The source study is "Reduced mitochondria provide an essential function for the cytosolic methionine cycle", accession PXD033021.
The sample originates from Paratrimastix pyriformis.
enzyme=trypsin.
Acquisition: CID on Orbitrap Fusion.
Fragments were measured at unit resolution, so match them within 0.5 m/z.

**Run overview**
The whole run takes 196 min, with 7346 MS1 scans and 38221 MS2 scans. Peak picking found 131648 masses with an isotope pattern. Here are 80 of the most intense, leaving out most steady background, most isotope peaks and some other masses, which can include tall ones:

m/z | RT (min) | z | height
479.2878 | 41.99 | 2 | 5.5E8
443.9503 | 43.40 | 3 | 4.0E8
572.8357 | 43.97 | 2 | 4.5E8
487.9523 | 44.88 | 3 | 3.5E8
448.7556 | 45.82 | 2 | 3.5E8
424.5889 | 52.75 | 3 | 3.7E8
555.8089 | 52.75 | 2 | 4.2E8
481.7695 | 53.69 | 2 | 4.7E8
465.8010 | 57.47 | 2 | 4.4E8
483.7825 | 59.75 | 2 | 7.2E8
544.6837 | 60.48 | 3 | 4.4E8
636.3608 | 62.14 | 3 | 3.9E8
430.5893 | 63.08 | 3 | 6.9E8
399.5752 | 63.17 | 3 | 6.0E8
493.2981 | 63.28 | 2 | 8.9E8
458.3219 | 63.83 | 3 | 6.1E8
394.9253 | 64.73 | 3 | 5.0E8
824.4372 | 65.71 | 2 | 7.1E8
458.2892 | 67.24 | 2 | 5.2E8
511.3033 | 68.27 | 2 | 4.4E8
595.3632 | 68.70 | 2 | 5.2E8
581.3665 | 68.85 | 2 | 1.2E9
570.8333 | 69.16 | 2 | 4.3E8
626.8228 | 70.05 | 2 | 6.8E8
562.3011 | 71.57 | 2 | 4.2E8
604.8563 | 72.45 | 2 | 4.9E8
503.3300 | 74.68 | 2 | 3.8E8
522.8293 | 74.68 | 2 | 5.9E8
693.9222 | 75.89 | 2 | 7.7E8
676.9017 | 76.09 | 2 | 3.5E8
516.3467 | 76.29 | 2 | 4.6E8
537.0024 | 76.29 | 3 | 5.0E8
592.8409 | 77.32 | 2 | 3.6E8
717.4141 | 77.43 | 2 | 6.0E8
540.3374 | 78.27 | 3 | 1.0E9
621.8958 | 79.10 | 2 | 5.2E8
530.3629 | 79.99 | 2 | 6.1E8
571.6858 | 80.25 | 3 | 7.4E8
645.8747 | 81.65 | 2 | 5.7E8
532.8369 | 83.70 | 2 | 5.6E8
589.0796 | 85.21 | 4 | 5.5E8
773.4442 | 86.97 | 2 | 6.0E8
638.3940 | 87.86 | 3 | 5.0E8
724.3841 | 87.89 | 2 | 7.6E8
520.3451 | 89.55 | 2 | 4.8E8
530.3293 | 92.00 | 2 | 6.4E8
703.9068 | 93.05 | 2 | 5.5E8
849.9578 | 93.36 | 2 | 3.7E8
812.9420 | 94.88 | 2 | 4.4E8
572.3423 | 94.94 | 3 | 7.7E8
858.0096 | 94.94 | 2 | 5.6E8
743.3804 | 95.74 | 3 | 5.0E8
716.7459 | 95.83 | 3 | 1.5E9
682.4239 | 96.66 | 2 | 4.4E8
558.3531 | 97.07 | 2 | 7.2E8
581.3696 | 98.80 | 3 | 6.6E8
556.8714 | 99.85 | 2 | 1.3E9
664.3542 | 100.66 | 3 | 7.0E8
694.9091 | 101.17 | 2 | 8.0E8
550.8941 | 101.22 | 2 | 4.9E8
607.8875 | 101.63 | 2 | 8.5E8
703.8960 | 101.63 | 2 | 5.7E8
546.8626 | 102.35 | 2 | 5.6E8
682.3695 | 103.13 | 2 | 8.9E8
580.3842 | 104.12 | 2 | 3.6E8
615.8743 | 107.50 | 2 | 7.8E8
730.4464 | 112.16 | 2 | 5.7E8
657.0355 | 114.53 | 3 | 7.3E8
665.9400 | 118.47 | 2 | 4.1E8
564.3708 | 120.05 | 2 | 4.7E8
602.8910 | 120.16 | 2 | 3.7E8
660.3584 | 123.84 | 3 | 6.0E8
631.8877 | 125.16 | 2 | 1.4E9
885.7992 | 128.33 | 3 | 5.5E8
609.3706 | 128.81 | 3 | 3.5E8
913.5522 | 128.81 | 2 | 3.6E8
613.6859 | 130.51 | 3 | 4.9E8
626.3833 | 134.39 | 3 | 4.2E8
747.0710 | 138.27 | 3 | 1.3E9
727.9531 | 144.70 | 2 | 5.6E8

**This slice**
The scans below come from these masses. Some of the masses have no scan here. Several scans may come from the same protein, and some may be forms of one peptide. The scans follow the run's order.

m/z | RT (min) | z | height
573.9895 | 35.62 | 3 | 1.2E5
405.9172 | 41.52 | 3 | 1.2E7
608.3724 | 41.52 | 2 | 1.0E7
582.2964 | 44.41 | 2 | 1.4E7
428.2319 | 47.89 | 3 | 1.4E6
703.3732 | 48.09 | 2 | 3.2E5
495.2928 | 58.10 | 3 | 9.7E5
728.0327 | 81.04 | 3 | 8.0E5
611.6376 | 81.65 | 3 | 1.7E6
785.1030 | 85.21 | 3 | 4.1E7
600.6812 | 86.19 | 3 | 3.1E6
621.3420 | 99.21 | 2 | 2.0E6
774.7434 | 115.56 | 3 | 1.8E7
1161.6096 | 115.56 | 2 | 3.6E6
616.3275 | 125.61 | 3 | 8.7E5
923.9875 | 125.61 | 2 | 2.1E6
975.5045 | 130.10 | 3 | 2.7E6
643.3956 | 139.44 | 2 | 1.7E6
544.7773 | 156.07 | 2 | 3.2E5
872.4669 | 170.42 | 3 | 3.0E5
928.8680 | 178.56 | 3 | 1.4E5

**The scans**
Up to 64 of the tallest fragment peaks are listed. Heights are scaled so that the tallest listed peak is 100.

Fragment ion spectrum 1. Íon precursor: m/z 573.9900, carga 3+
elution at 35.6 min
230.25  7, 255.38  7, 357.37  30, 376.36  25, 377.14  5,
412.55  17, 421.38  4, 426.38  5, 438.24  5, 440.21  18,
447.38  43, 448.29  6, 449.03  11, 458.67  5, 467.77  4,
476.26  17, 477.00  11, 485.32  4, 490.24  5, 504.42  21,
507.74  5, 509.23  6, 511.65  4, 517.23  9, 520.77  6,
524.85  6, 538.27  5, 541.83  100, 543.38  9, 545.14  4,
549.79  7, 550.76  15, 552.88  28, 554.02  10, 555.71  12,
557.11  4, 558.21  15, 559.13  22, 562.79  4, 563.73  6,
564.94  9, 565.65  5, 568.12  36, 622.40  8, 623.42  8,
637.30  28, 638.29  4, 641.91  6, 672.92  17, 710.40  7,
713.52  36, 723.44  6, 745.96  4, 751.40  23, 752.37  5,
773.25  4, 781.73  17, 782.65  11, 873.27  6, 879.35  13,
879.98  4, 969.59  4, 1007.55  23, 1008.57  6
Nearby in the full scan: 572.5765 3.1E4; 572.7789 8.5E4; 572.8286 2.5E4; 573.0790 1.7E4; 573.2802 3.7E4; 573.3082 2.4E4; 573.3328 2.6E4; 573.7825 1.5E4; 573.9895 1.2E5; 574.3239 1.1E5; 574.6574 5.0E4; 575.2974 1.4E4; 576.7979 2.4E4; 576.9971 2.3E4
Assigned peaks: y2 447.38; parent-H2O^3 568.12; y4 713.52; y4^2 357.37; b9^2 637.30; y1 or b5^2 376.36; b5 751.40; b7 1007.55; b7^2 504.42; b6^2 440.21; y6-H2O^2 476.26; b10^2 672.92; b6 879.35; b10^3 449.03; b4 622.40; y7^2 549.79; y10^2 710.40; b7 M+1 1008.57; y2 M+1 448.29; y9^2 641.91; b3 509.23; b5 M+1 752.37; b2 438.24; y6^2 485.32; y5^2 421.38; y6 969.59
Peptide matches:
1) [TMT6plex]-AHALEQQHEAK[TMT6plex] (prob. 99%)
From: Centrosomal protein of 162 kDa (PAPYR_6724, A0ABQ8UIE9)

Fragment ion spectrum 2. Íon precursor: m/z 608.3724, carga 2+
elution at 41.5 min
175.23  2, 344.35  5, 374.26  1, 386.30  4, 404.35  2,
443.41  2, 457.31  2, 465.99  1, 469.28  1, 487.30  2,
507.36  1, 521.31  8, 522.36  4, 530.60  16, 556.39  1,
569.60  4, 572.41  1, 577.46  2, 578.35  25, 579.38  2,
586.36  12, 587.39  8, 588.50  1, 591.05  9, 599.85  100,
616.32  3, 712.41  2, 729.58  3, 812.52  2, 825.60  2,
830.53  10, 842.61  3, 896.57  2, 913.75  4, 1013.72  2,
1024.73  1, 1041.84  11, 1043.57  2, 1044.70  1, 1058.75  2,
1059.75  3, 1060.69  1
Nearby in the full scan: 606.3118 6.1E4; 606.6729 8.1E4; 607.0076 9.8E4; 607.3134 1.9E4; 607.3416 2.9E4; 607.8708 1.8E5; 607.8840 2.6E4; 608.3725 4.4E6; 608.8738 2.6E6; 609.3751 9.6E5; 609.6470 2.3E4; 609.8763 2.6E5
Assigned peaks: parent-H2O^2 599.85; b7 1041.84; y7 830.53; b1 386.30; b6 913.75; b3 616.32; b5 842.61; b5-NH3 825.60; a7 1013.72; y7-H2O 812.52; y1 175.23
Peptide matches:
1) [TMT6plex]-RTEILAQR (prob. 99%)
From: Eukaryotic translation initiation factor (PAPYR_2185, A0ABQ8UW51)

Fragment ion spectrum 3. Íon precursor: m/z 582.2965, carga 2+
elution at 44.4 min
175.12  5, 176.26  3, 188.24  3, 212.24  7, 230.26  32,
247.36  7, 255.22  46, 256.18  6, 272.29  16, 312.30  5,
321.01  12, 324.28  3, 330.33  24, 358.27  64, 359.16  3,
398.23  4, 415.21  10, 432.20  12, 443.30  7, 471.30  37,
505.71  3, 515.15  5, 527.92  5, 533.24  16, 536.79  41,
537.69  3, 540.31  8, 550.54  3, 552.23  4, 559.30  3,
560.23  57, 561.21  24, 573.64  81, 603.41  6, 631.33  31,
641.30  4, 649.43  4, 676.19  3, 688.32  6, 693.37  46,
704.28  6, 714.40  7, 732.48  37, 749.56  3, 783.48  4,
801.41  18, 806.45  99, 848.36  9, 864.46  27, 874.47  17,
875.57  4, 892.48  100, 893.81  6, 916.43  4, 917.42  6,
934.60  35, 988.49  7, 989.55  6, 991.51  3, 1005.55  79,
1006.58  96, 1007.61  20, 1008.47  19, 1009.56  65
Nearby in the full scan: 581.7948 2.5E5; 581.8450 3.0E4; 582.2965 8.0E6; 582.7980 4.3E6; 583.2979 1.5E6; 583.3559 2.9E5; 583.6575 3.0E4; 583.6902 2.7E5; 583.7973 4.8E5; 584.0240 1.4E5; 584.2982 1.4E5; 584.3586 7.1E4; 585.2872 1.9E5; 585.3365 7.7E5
Assigned peaks: b5 892.48; y6 806.45; parent-H2O^2 573.64; b1 358.27; y2-NH3 255.22; y5 693.37; b2 471.30; b4 732.48; b3 631.33; a5 864.46; a1 330.33; b5-H2O 874.47; y2 272.29; y4 533.24; y3 432.20; y3-NH3 415.21; a2 443.30; b4-H2O 714.40; b6 989.55; a3 603.41; y1 175.12; b1 M+1 359.16
Peptide matches:
1) [TMT6plex]-QLC[Carbamidomethyl]TC[Carbamidomethyl]PR (prob. 99%)
From: FZ domain-containing protein (PAPYR_4304, A0ABQ8UK36)

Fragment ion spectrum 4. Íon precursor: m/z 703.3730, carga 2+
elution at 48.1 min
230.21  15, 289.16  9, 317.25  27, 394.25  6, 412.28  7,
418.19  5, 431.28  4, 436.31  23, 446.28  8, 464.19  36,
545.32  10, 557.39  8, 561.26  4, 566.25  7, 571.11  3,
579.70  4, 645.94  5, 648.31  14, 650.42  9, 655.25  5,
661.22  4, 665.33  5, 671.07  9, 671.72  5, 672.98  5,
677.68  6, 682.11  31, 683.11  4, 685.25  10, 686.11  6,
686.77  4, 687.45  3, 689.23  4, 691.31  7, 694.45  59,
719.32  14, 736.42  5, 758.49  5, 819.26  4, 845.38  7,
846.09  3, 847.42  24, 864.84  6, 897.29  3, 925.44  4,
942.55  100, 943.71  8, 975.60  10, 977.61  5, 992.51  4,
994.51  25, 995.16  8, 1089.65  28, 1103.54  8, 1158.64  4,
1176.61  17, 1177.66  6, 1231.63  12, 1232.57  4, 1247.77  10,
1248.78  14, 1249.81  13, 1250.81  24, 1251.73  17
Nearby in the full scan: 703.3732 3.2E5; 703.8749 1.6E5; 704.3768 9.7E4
Assigned peaks: y8 942.55; parent-H2O^2 694.45; b2 464.19; y9 1089.65; b1 317.25; b6 847.42; a2 436.31; b4 648.31; b5 719.32; b9 1231.63; y9^2 545.32; b7 975.60; a1 289.16; b8 1103.54; y8 M+1 943.71; b2-H2O 446.28; y7 845.38; y6 758.49; b9 M+1 1232.57; y3 431.28; y8-NH3 925.44; b3 561.26; y5 687.45
Peptide matches:
1) [TMT6plex]-SFPSAQQQQR (prob. 99%)
From: RNA recognition motif (PAPYR_305, A0ABQ8UZQ8)

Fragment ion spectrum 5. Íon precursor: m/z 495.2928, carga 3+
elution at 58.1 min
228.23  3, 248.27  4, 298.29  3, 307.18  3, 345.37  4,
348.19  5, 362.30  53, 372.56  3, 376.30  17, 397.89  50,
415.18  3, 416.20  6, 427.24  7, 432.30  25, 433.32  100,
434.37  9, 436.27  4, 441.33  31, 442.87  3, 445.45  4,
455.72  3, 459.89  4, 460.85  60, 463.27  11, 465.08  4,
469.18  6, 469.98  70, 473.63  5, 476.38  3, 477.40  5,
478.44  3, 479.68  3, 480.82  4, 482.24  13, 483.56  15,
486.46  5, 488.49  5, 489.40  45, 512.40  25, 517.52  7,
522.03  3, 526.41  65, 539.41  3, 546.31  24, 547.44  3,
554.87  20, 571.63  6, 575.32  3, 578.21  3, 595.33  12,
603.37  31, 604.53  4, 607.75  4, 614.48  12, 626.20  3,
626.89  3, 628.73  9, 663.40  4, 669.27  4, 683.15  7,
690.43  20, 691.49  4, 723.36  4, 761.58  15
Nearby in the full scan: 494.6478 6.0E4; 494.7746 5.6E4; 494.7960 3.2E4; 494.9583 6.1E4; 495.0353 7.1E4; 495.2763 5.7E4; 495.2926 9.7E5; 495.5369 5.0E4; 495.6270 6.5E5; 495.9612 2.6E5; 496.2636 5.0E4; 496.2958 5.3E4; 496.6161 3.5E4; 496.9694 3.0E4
Assigned peaks: y2 433.32; b7^2 469.98; b8^2 526.41; b7-H2O^2 460.85; b4^2 362.30; b5^2 397.89; parent-H2O^3 489.40; y4 603.37; b6^2 441.33; b6-H2O^2 432.30; y3 546.31; b9^2 554.87; y5 690.43; y1 376.30; y6 761.58; b2 482.24; b3 595.33; y2 M+1 434.37; y4 M+1 604.53; y5 M+1 691.49; b4 723.36; y3 M+1 547.44
Peptide matches:
1) [TMT6plex]-DHLQASGLGK[TMT6plex] (prob. 99%)
From: TFIIS N-terminal domain-containing protein (PAPYR_9620, A0ABQ8U820)

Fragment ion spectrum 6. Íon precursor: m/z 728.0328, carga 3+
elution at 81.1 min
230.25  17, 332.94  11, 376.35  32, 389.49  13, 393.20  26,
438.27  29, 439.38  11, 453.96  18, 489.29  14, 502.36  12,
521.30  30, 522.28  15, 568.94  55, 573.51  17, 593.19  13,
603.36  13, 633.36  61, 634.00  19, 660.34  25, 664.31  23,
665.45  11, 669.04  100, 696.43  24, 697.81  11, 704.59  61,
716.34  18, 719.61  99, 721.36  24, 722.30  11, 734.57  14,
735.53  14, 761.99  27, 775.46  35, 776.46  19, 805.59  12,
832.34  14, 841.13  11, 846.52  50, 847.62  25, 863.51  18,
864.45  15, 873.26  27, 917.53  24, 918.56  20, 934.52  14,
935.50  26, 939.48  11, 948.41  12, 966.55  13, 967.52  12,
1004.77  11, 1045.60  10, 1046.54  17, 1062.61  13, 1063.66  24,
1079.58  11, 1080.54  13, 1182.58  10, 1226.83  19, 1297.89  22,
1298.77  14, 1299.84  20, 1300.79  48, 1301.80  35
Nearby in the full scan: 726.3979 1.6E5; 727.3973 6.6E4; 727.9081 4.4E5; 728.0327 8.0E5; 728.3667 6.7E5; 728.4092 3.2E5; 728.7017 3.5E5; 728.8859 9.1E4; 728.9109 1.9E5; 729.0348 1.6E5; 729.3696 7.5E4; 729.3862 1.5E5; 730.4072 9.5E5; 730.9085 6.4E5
Assigned peaks: b10^2 669.04; b9^2 633.36; b11^2 704.59; b8^2 568.94; y8 846.52; y7 775.46; b2 438.27; y16^2 873.26; b12^2 761.99; y6 660.34; y8 M+1 847.62; y9 917.53; b4 664.31; y7 M+1 776.46; b6^2 453.96; y5 573.51; y10 1046.54; b5^2 389.49; b13^2 805.59; y4 502.36; b16^2 948.41; b4 M+1 665.45; b14^2 841.13; b4^2 332.94; b17^2 1004.77; b2 M+1 439.38
Peptide matches:
1) [TMT6plex]-AHPELEDDEAADSATLIR (prob. 99%)
From: UBC core domain-containing protein (PAPYR_1241, A0ABQ8USF8)

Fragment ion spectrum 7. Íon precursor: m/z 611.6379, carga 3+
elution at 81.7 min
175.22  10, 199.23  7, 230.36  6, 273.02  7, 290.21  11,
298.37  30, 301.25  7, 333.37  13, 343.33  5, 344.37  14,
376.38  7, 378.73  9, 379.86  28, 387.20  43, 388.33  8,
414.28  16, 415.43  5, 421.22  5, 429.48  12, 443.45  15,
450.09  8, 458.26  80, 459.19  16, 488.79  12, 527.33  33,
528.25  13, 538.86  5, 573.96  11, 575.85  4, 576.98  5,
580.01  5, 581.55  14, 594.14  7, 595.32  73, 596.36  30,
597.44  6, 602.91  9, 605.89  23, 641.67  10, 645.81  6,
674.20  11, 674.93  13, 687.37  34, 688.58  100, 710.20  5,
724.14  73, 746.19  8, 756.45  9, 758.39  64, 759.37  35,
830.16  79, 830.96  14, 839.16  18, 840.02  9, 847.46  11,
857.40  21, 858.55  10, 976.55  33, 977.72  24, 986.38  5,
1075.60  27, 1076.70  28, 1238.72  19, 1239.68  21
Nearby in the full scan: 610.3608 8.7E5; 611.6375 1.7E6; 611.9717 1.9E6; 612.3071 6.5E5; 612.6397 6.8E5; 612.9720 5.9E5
Assigned peaks: b9^2 688.58; y4 458.26; b12^2 830.16; y5 595.32; b10^2 724.14; y6 758.39; y3 387.20; y6 M+1 759.37; b4 687.37; b6 976.55; b3 527.33; y5 M+1 596.36; y5^2 298.37; y6^2 379.86; b7 1075.60; b6 M+1 977.72; parent-H2O^3 605.89; y7 857.40; b8 1238.72; y4 M+1 459.19; b2 414.28; b4^2 344.37; b3 M+1 528.25; y7^2 429.48; b6^2 488.79; y9^2 573.96; y2 290.21; b5 847.46; y1 175.22; y7 M+1 858.55; y3 M+1 388.33; y12^2 746.19; b1 343.33; y8 986.38; b2 M+1 415.43; y11^2 710.20
Peptide matches:
1) [TMT6plex]-LALC[Carbamidomethyl]C[Carbamidomethyl]EVYHAPDR (prob. 99%)
From: Proteasome assembly chaperone 2 (PAPYR_3511, A0ABQ8UMR0)

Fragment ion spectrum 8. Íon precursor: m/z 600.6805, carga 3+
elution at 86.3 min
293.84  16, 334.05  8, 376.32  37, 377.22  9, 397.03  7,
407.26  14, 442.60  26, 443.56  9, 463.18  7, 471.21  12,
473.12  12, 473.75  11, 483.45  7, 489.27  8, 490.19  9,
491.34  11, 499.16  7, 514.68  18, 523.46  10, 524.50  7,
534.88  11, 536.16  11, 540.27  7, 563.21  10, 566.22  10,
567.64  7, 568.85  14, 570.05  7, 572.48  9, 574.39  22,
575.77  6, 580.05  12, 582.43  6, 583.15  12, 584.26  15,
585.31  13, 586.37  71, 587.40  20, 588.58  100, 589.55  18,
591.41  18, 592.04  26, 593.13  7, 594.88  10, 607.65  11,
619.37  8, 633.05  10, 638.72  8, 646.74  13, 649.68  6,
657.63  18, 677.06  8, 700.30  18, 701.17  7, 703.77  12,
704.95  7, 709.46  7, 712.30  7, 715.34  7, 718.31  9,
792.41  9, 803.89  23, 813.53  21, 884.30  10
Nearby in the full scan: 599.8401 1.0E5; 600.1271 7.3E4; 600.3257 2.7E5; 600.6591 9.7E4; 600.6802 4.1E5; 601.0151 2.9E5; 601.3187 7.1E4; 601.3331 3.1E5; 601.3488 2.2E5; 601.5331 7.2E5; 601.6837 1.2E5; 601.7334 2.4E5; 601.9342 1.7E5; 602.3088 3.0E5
Assigned peaks: none made
Peptide matches: no reliable match

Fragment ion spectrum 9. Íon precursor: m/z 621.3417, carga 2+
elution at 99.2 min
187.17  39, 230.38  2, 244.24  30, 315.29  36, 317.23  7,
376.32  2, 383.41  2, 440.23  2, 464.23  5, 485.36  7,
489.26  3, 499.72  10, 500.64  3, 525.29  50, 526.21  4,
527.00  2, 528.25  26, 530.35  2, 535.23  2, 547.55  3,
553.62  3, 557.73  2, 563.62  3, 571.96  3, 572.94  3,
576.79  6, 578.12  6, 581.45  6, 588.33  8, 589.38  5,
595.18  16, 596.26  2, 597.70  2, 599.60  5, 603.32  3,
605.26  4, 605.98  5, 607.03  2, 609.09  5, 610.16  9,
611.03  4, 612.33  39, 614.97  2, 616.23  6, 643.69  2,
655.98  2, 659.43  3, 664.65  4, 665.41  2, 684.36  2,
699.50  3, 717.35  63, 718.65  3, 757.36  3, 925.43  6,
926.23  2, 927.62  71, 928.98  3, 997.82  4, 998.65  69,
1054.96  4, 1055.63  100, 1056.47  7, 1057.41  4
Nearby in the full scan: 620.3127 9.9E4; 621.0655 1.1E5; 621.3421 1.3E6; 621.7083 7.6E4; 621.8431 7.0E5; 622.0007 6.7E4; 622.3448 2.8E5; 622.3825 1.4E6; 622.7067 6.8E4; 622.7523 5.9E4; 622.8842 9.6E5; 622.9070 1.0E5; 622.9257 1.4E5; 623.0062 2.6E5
Assigned peaks: b9 1055.63; b7 927.62; b8 998.65; b5 717.35; y6 525.29; parent-H2O^2 612.33; y2 187.17; y4 315.29; y3 244.24; a4 588.33; b3 485.36; b1 317.23; b9 M+1 1056.47; y10 925.43; y6 M+1 526.21; b5-H2O 699.50; y8 757.36; y10 M+1 926.23
Peptide matches:
1) [TMT6plex]-SPAMTPIAGPA (prob. 99%)
From: Eukaryotic translation initiation factor 4E type (PAPYR_12485, A0ABQ8U1T4)

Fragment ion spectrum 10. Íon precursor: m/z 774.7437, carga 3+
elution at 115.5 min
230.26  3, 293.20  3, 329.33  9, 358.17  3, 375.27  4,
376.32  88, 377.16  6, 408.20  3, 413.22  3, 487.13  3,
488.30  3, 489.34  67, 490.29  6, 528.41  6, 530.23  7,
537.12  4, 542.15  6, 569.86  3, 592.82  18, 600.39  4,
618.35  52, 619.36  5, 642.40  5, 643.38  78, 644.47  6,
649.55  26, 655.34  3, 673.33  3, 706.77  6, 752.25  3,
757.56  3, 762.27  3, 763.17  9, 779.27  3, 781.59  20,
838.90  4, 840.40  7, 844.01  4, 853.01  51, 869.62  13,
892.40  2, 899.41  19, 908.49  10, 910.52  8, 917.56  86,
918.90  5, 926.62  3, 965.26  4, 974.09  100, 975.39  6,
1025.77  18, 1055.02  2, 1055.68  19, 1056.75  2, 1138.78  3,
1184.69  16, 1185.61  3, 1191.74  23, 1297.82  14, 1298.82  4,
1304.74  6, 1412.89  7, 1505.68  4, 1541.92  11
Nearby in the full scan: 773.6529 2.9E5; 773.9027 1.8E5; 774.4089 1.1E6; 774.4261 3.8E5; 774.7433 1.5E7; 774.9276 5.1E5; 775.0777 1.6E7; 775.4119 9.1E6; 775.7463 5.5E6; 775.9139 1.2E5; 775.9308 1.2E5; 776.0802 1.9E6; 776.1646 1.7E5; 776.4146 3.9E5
Assigned peaks: b15^2 974.09; y1 376.32; b14^2 917.56; b4 643.38; y2 489.34; y3 618.35; b13^2 853.01; b10^2 649.55; y4 781.59; b8 1055.68; y6 1025.77; b9^2 592.82; b9 1184.69; b10 1297.82; b6 869.62; b12 1541.92; b14-H2O^2 or b7-H2O 908.49; b1 329.33; y5 910.52; b11 1412.89; b3 530.23; y1 M+1 377.16; b4 M+1 644.47; b8^2 528.41; y2 M+1 490.29; y3 M+1 619.36; b13-H2O^2 844.01; y3-H2O 600.39; b15-H2O^2 965.26; b10 M+1 1298.82; b9 M+1 1185.61; b7 926.62; y7 1138.78; y7^2 569.86; b8 M+1 1056.75
Peptide matches:
1) [TMT6plex]-VSNLPEGEELDEYEIK[TMT6plex] (prob. 99%)
From: Eukaryotic translation initiation factor (PAPYR_2185, A0ABQ8UW51)

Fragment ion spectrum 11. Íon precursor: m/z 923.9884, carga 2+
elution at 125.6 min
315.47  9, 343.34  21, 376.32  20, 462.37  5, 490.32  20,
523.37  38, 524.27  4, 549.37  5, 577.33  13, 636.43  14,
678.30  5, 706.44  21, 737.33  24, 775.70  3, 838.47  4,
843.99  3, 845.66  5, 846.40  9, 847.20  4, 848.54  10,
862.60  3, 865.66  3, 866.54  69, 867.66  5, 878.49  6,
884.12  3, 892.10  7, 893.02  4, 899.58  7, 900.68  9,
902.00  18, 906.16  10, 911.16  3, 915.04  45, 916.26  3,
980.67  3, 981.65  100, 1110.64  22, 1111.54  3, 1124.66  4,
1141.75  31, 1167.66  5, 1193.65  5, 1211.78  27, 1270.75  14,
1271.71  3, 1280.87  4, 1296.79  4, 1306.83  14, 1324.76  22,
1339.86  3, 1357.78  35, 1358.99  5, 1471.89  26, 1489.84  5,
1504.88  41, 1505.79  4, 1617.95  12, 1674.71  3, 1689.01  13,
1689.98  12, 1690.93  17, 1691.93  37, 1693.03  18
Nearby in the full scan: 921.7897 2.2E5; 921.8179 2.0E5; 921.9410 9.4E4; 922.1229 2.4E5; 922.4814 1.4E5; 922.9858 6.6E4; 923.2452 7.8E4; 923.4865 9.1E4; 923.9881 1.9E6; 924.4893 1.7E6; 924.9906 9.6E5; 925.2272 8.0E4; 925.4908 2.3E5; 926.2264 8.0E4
Assigned peaks: y6 981.65; y5 or b5 866.54; parent-H2O^2 915.04; y10 1504.88; y2 523.37; y9 1357.78; y7 1141.75; b8 1211.78; b10 1471.89; y4 737.33; b9 1324.76; b7 1110.64; b1 343.34; b4 706.44; y1 376.32; b2 490.32; b9-H2O 1306.83; y3 636.43; y8 1270.75; b3 577.33; b5-H2O or y5-H2O 848.54; a1 315.47; b8-H2O 1193.65; a3 549.37; a2 462.37; y2 M+1 524.27; y10 M+1 1505.79; y7-NH3 1124.66; a9 1296.79; a5 838.47; y9-H2O 1339.86; b7 M+1 1111.54; y8 M+1 1271.71
Peptide matches:
1) [TMT6plex]-LFSEC[Carbamidomethyl]DETIFK[TMT6plex] (prob. 99%)
From: Coiled-coil domain-containing protein 22 homolog (PAPYR_5025, A0ABQ8UIC3)

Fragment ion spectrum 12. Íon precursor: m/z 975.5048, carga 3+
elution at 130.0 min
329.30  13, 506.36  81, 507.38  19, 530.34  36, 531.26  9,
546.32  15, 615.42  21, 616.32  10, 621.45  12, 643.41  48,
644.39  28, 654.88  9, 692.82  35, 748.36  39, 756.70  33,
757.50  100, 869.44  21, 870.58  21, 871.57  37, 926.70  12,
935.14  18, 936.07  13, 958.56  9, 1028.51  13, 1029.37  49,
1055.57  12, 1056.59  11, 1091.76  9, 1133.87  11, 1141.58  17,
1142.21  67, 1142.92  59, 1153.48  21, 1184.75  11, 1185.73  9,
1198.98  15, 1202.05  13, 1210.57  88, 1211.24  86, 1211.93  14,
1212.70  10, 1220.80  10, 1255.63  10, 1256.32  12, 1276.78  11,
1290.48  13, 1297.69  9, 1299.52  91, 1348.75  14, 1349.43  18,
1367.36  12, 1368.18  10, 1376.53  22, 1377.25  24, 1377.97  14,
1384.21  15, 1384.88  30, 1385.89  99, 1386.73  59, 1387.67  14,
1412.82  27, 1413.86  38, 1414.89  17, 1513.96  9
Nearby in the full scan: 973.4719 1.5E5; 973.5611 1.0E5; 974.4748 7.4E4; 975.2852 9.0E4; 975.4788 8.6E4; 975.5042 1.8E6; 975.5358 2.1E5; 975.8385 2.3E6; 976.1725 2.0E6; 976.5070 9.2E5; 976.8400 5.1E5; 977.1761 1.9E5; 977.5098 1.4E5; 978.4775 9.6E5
Against scan 10, the neutral mass is about 602.28 Da heavier. Shared peaks include that scan's b1, b3, b4, b6, b8, b9, b10 and b11. Shifted by that mass: that scan's y2 to 1091.76 (y7 here), y3 to 1220.80 (y8 here).
Assigned peaks: b17^2 1210.57; y4 506.36; b4 643.41; b3 530.34; y10^2 756.70; b11 1412.82; b6 869.44; a4 615.42; y4 M+1 507.38; y17^2 1141.58; y7^2 546.32; b1 329.30; y15^2 1028.51; y5 621.45; b7 or y13-H2O^2 926.70; b8 1055.57; b9 1184.75; y8 1220.80; b9 M+1 1185.73; b3 M+1 531.26; b10 1297.69; y7 1091.76
Peptide matches:
1) [TMT6plex]-VSNLPEGEELDEYEIK[TMT6plex]DMLSR (prob. 99%)
From: Eukaryotic translation initiation factor (PAPYR_2185, A0ABQ8UW51)

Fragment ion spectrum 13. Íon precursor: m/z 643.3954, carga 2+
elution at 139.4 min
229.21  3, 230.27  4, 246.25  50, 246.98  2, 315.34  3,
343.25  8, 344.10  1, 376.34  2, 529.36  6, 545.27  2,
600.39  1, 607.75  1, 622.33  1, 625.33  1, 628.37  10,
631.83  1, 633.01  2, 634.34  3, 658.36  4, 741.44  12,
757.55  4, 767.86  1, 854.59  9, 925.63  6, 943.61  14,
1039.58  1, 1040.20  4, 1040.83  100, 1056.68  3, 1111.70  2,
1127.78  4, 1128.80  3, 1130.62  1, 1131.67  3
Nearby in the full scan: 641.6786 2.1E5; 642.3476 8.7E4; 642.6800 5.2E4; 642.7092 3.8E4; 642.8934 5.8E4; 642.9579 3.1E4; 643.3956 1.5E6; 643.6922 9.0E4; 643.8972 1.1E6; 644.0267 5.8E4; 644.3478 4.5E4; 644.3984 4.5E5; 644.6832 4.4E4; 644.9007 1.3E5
Assigned peaks: b7 1040.83; y2 246.25; y8 943.61; b4 741.44; b3 628.37; b5 854.59; b1 343.25; b2 529.36; y6 658.36; y7 757.55; y2-NH3 229.21; a1 315.34; parent-H2O^2 634.34; b8 1111.70
Peptide matches:
1) [TMT6plex]-LWVILADAR (prob. 99%)
From: alpha-1,3-mannosyl-glycoprotein 2-beta-N-acetylglucosaminyltransferase (PAPYR_8739, A0ABQ8UE42)

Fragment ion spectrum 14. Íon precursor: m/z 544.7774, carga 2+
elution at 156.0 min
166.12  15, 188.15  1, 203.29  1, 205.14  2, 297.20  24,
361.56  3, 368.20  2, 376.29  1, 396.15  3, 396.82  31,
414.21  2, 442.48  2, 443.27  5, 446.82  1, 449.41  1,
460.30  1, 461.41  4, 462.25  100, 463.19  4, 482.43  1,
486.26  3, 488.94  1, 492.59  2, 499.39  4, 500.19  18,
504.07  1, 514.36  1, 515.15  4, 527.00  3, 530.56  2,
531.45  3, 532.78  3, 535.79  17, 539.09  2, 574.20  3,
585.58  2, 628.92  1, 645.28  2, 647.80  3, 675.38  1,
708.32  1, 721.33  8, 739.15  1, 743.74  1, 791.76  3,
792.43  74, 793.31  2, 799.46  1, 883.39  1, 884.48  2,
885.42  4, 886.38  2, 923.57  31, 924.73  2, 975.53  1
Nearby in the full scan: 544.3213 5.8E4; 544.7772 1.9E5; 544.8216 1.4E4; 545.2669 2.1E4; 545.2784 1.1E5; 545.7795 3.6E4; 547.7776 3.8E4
Assigned peaks: b5 792.43; b6 923.57; y2 297.20; parent-H2O^2 535.79; y1 166.12; b4 721.33; y4 515.15; b2-H2O 396.15; b3 574.20; b5 M+1 793.31; b6 M+1 924.73
Peptide matches:
1) [TMT6plex]-IAC[Carbamidomethyl]FAMF (prob. 98%)
From: RNA recognition motif (PAPYR_305, A0ABQ8UZQ8)

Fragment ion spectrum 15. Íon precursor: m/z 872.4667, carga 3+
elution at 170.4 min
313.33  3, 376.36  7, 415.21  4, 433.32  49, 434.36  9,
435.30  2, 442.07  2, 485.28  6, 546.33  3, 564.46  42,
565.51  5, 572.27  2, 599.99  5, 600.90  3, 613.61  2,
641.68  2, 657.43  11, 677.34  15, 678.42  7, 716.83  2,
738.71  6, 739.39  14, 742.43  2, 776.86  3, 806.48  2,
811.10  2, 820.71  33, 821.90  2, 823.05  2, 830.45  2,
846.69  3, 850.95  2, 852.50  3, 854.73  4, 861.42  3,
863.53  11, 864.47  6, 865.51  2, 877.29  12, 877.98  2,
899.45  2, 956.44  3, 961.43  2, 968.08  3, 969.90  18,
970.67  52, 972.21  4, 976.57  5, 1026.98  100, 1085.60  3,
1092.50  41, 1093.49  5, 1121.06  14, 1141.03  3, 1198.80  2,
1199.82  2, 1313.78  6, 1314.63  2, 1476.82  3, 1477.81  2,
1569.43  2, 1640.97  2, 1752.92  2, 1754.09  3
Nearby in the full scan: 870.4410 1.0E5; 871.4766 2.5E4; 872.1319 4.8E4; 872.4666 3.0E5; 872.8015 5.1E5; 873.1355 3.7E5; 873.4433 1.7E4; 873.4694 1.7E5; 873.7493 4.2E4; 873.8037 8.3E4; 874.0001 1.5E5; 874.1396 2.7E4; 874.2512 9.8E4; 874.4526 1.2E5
Assigned peaks: b16^2 1026.98; b8 970.67; y2 433.32; y3 564.46; b17^2 1092.50; b13^2 820.71; b15^2 969.90; y4 677.34; b14^2 877.29; y5 863.53; b11^2 657.43; y2 M+1 434.36; y1 376.36; y4 M+1 678.42; b11 1313.78; b3 485.28; y5 M+1 864.47; b10^2 599.99; y3 M+1 565.51; y6 976.57; b9 1085.60; y3-H2O 546.33; b12 1476.82; b10 1198.80; b4 572.27; b11 M+1 1314.63; b12 M+1 1477.81; b10 M+1 1199.82; b14 1752.92
Peptide matches:
1) [TMT6plex]-GVVSPTEADLDYYLWLMGK[TMT6plex] (prob. 99%)
From: Queuosine 5'-phosphate N-glycosylase/hydrolase (PAPYR_9233, A0ABQ8U8V3)

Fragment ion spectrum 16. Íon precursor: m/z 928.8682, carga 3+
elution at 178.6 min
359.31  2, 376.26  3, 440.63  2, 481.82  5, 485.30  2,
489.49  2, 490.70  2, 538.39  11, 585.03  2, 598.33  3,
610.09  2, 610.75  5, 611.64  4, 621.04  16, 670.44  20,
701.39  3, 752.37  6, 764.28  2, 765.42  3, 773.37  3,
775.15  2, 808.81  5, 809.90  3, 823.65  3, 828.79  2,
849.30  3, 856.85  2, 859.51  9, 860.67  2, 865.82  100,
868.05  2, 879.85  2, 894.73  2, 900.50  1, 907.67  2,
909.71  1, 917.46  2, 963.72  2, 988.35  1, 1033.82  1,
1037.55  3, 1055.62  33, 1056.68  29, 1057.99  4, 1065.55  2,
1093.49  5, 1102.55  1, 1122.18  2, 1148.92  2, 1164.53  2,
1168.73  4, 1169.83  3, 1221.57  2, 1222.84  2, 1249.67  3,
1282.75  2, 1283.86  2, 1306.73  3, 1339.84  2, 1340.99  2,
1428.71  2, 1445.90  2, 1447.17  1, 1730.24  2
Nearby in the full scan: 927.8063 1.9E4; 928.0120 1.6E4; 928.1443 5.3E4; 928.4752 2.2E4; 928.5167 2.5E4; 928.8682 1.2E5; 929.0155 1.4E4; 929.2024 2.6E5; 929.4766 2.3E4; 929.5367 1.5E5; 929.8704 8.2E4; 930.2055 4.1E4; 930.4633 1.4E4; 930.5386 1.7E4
Assigned peaks: b14^2 865.82; y10 1055.62; b11^2 670.44; b10^2 621.04; b9-H2O^2 538.39; y8 859.51; y11 1168.73; y11 M+1 1169.83; y10-H2O 1037.55; y6 701.39; b4 598.33; y8 M+1 860.67; y12 1282.75; b10-H2O 1222.84; y12 M+1 1283.86; y13 1445.90; b11 1339.84; y3 359.31; b3 485.30; b11 M+1 1340.99
Peptide matches:
1) [TMT6plex]-APSLPIATLFVYNLPVSANEVALR (prob. 99%)
From: RNA recognition motif (PAPYR_305, A0ABQ8UZQ8)

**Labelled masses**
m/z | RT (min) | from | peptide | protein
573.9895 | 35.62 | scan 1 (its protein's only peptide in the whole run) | [TMT6plex]-AHALEQQHEAK[TMT6plex] | Centrosomal protein of 162 kDa (A0ABQ8UIE9) (rests on one peptide)
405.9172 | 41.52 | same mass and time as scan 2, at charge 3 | [TMT6plex]-RTEILAQR | Eukaryotic translation initiation factor (A0ABQ8UW51)
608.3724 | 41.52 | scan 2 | [TMT6plex]-RTEILAQR | Eukaryotic translation initiation factor (A0ABQ8UW51)
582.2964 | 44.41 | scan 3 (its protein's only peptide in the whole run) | [TMT6plex]-QLC[Carbamidomethyl]TC[Carbamidomethyl]PR | FZ domain-containing protein (A0ABQ8UK36) (rests on one peptide)
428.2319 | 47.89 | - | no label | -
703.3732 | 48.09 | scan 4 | [TMT6plex]-SFPSAQQQQR | RNA recognition motif (A0ABQ8UZQ8)
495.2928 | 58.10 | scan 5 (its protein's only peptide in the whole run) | [TMT6plex]-DHLQASGLGK[TMT6plex] | TFIIS N-terminal domain-containing protein (A0ABQ8U820) (rests on one peptide)
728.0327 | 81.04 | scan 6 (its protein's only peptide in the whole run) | [TMT6plex]-AHPELEDDEAADSATLIR | UBC core domain-containing protein (A0ABQ8USF8) (rests on one peptide)
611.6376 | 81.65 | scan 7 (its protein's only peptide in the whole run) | [TMT6plex]-LALC[Carbamidomethyl]C[Carbamidomethyl]EVYHAPDR | Proteasome assembly chaperone 2 (A0ABQ8UMR0) (rests on one peptide)
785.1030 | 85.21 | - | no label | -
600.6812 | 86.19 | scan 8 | no label | -
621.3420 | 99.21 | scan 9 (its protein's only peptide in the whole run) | [TMT6plex]-SPAMTPIAGPA | Eukaryotic translation initiation factor 4E type (A0ABQ8U1T4) (rests on one peptide)
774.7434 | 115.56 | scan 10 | [TMT6plex]-VSNLPEGEELDEYEIK[TMT6plex] | Eukaryotic translation initiation factor (A0ABQ8UW51)
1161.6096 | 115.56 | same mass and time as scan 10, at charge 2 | [TMT6plex]-VSNLPEGEELDEYEIK[TMT6plex] | Eukaryotic translation initiation factor (A0ABQ8UW51)
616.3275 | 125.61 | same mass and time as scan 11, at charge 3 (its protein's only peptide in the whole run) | [TMT6plex]-LFSEC[Carbamidomethyl]DETIFK[TMT6plex] | Coiled-coil domain-containing protein 22 homolog (A0ABQ8UIC3) (rests on one peptide)
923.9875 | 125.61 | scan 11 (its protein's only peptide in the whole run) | [TMT6plex]-LFSEC[Carbamidomethyl]DETIFK[TMT6plex] | Coiled-coil domain-containing protein 22 homolog (A0ABQ8UIC3) (rests on one peptide)
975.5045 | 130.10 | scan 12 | [TMT6plex]-VSNLPEGEELDEYEIK[TMT6plex]DMLSR | Eukaryotic translation initiation factor (A0ABQ8UW51)
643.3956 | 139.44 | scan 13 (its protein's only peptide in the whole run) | [TMT6plex]-LWVILADAR | alpha-1,3-mannosyl-glycoprotein 2-beta-N-acetylglucosaminyltransferase (A0ABQ8UE42) (rests on one peptide)
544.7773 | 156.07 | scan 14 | [TMT6plex]-IAC[Carbamidomethyl]FAMF | RNA recognition motif (A0ABQ8UZQ8)
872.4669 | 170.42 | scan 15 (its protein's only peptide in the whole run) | [TMT6plex]-GVVSPTEADLDYYLWLMGK[TMT6plex] | Queuosine 5'-phosphate N-glycosylase/hydrolase (A0ABQ8U8V3) (rests on one peptide)
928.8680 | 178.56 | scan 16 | [TMT6plex]-APSLPIATLFVYNLPVSANEVALR | RNA recognition motif (A0ABQ8UZQ8)

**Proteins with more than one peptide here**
- Scans 2, 10 and 12: 3 peptides of Eukaryotic translation initiation factor (PAPYR_2185, A0ABQ8UW51). These scans cover residues 134-141 and 236-256 of its 311 residues.
- Scans 4, 14 and 16: 3 peptides of RNA recognition motif (PAPYR_305, A0ABQ8UZQ8). These scans cover residues 91-97 and 234-267 of its 343 residues.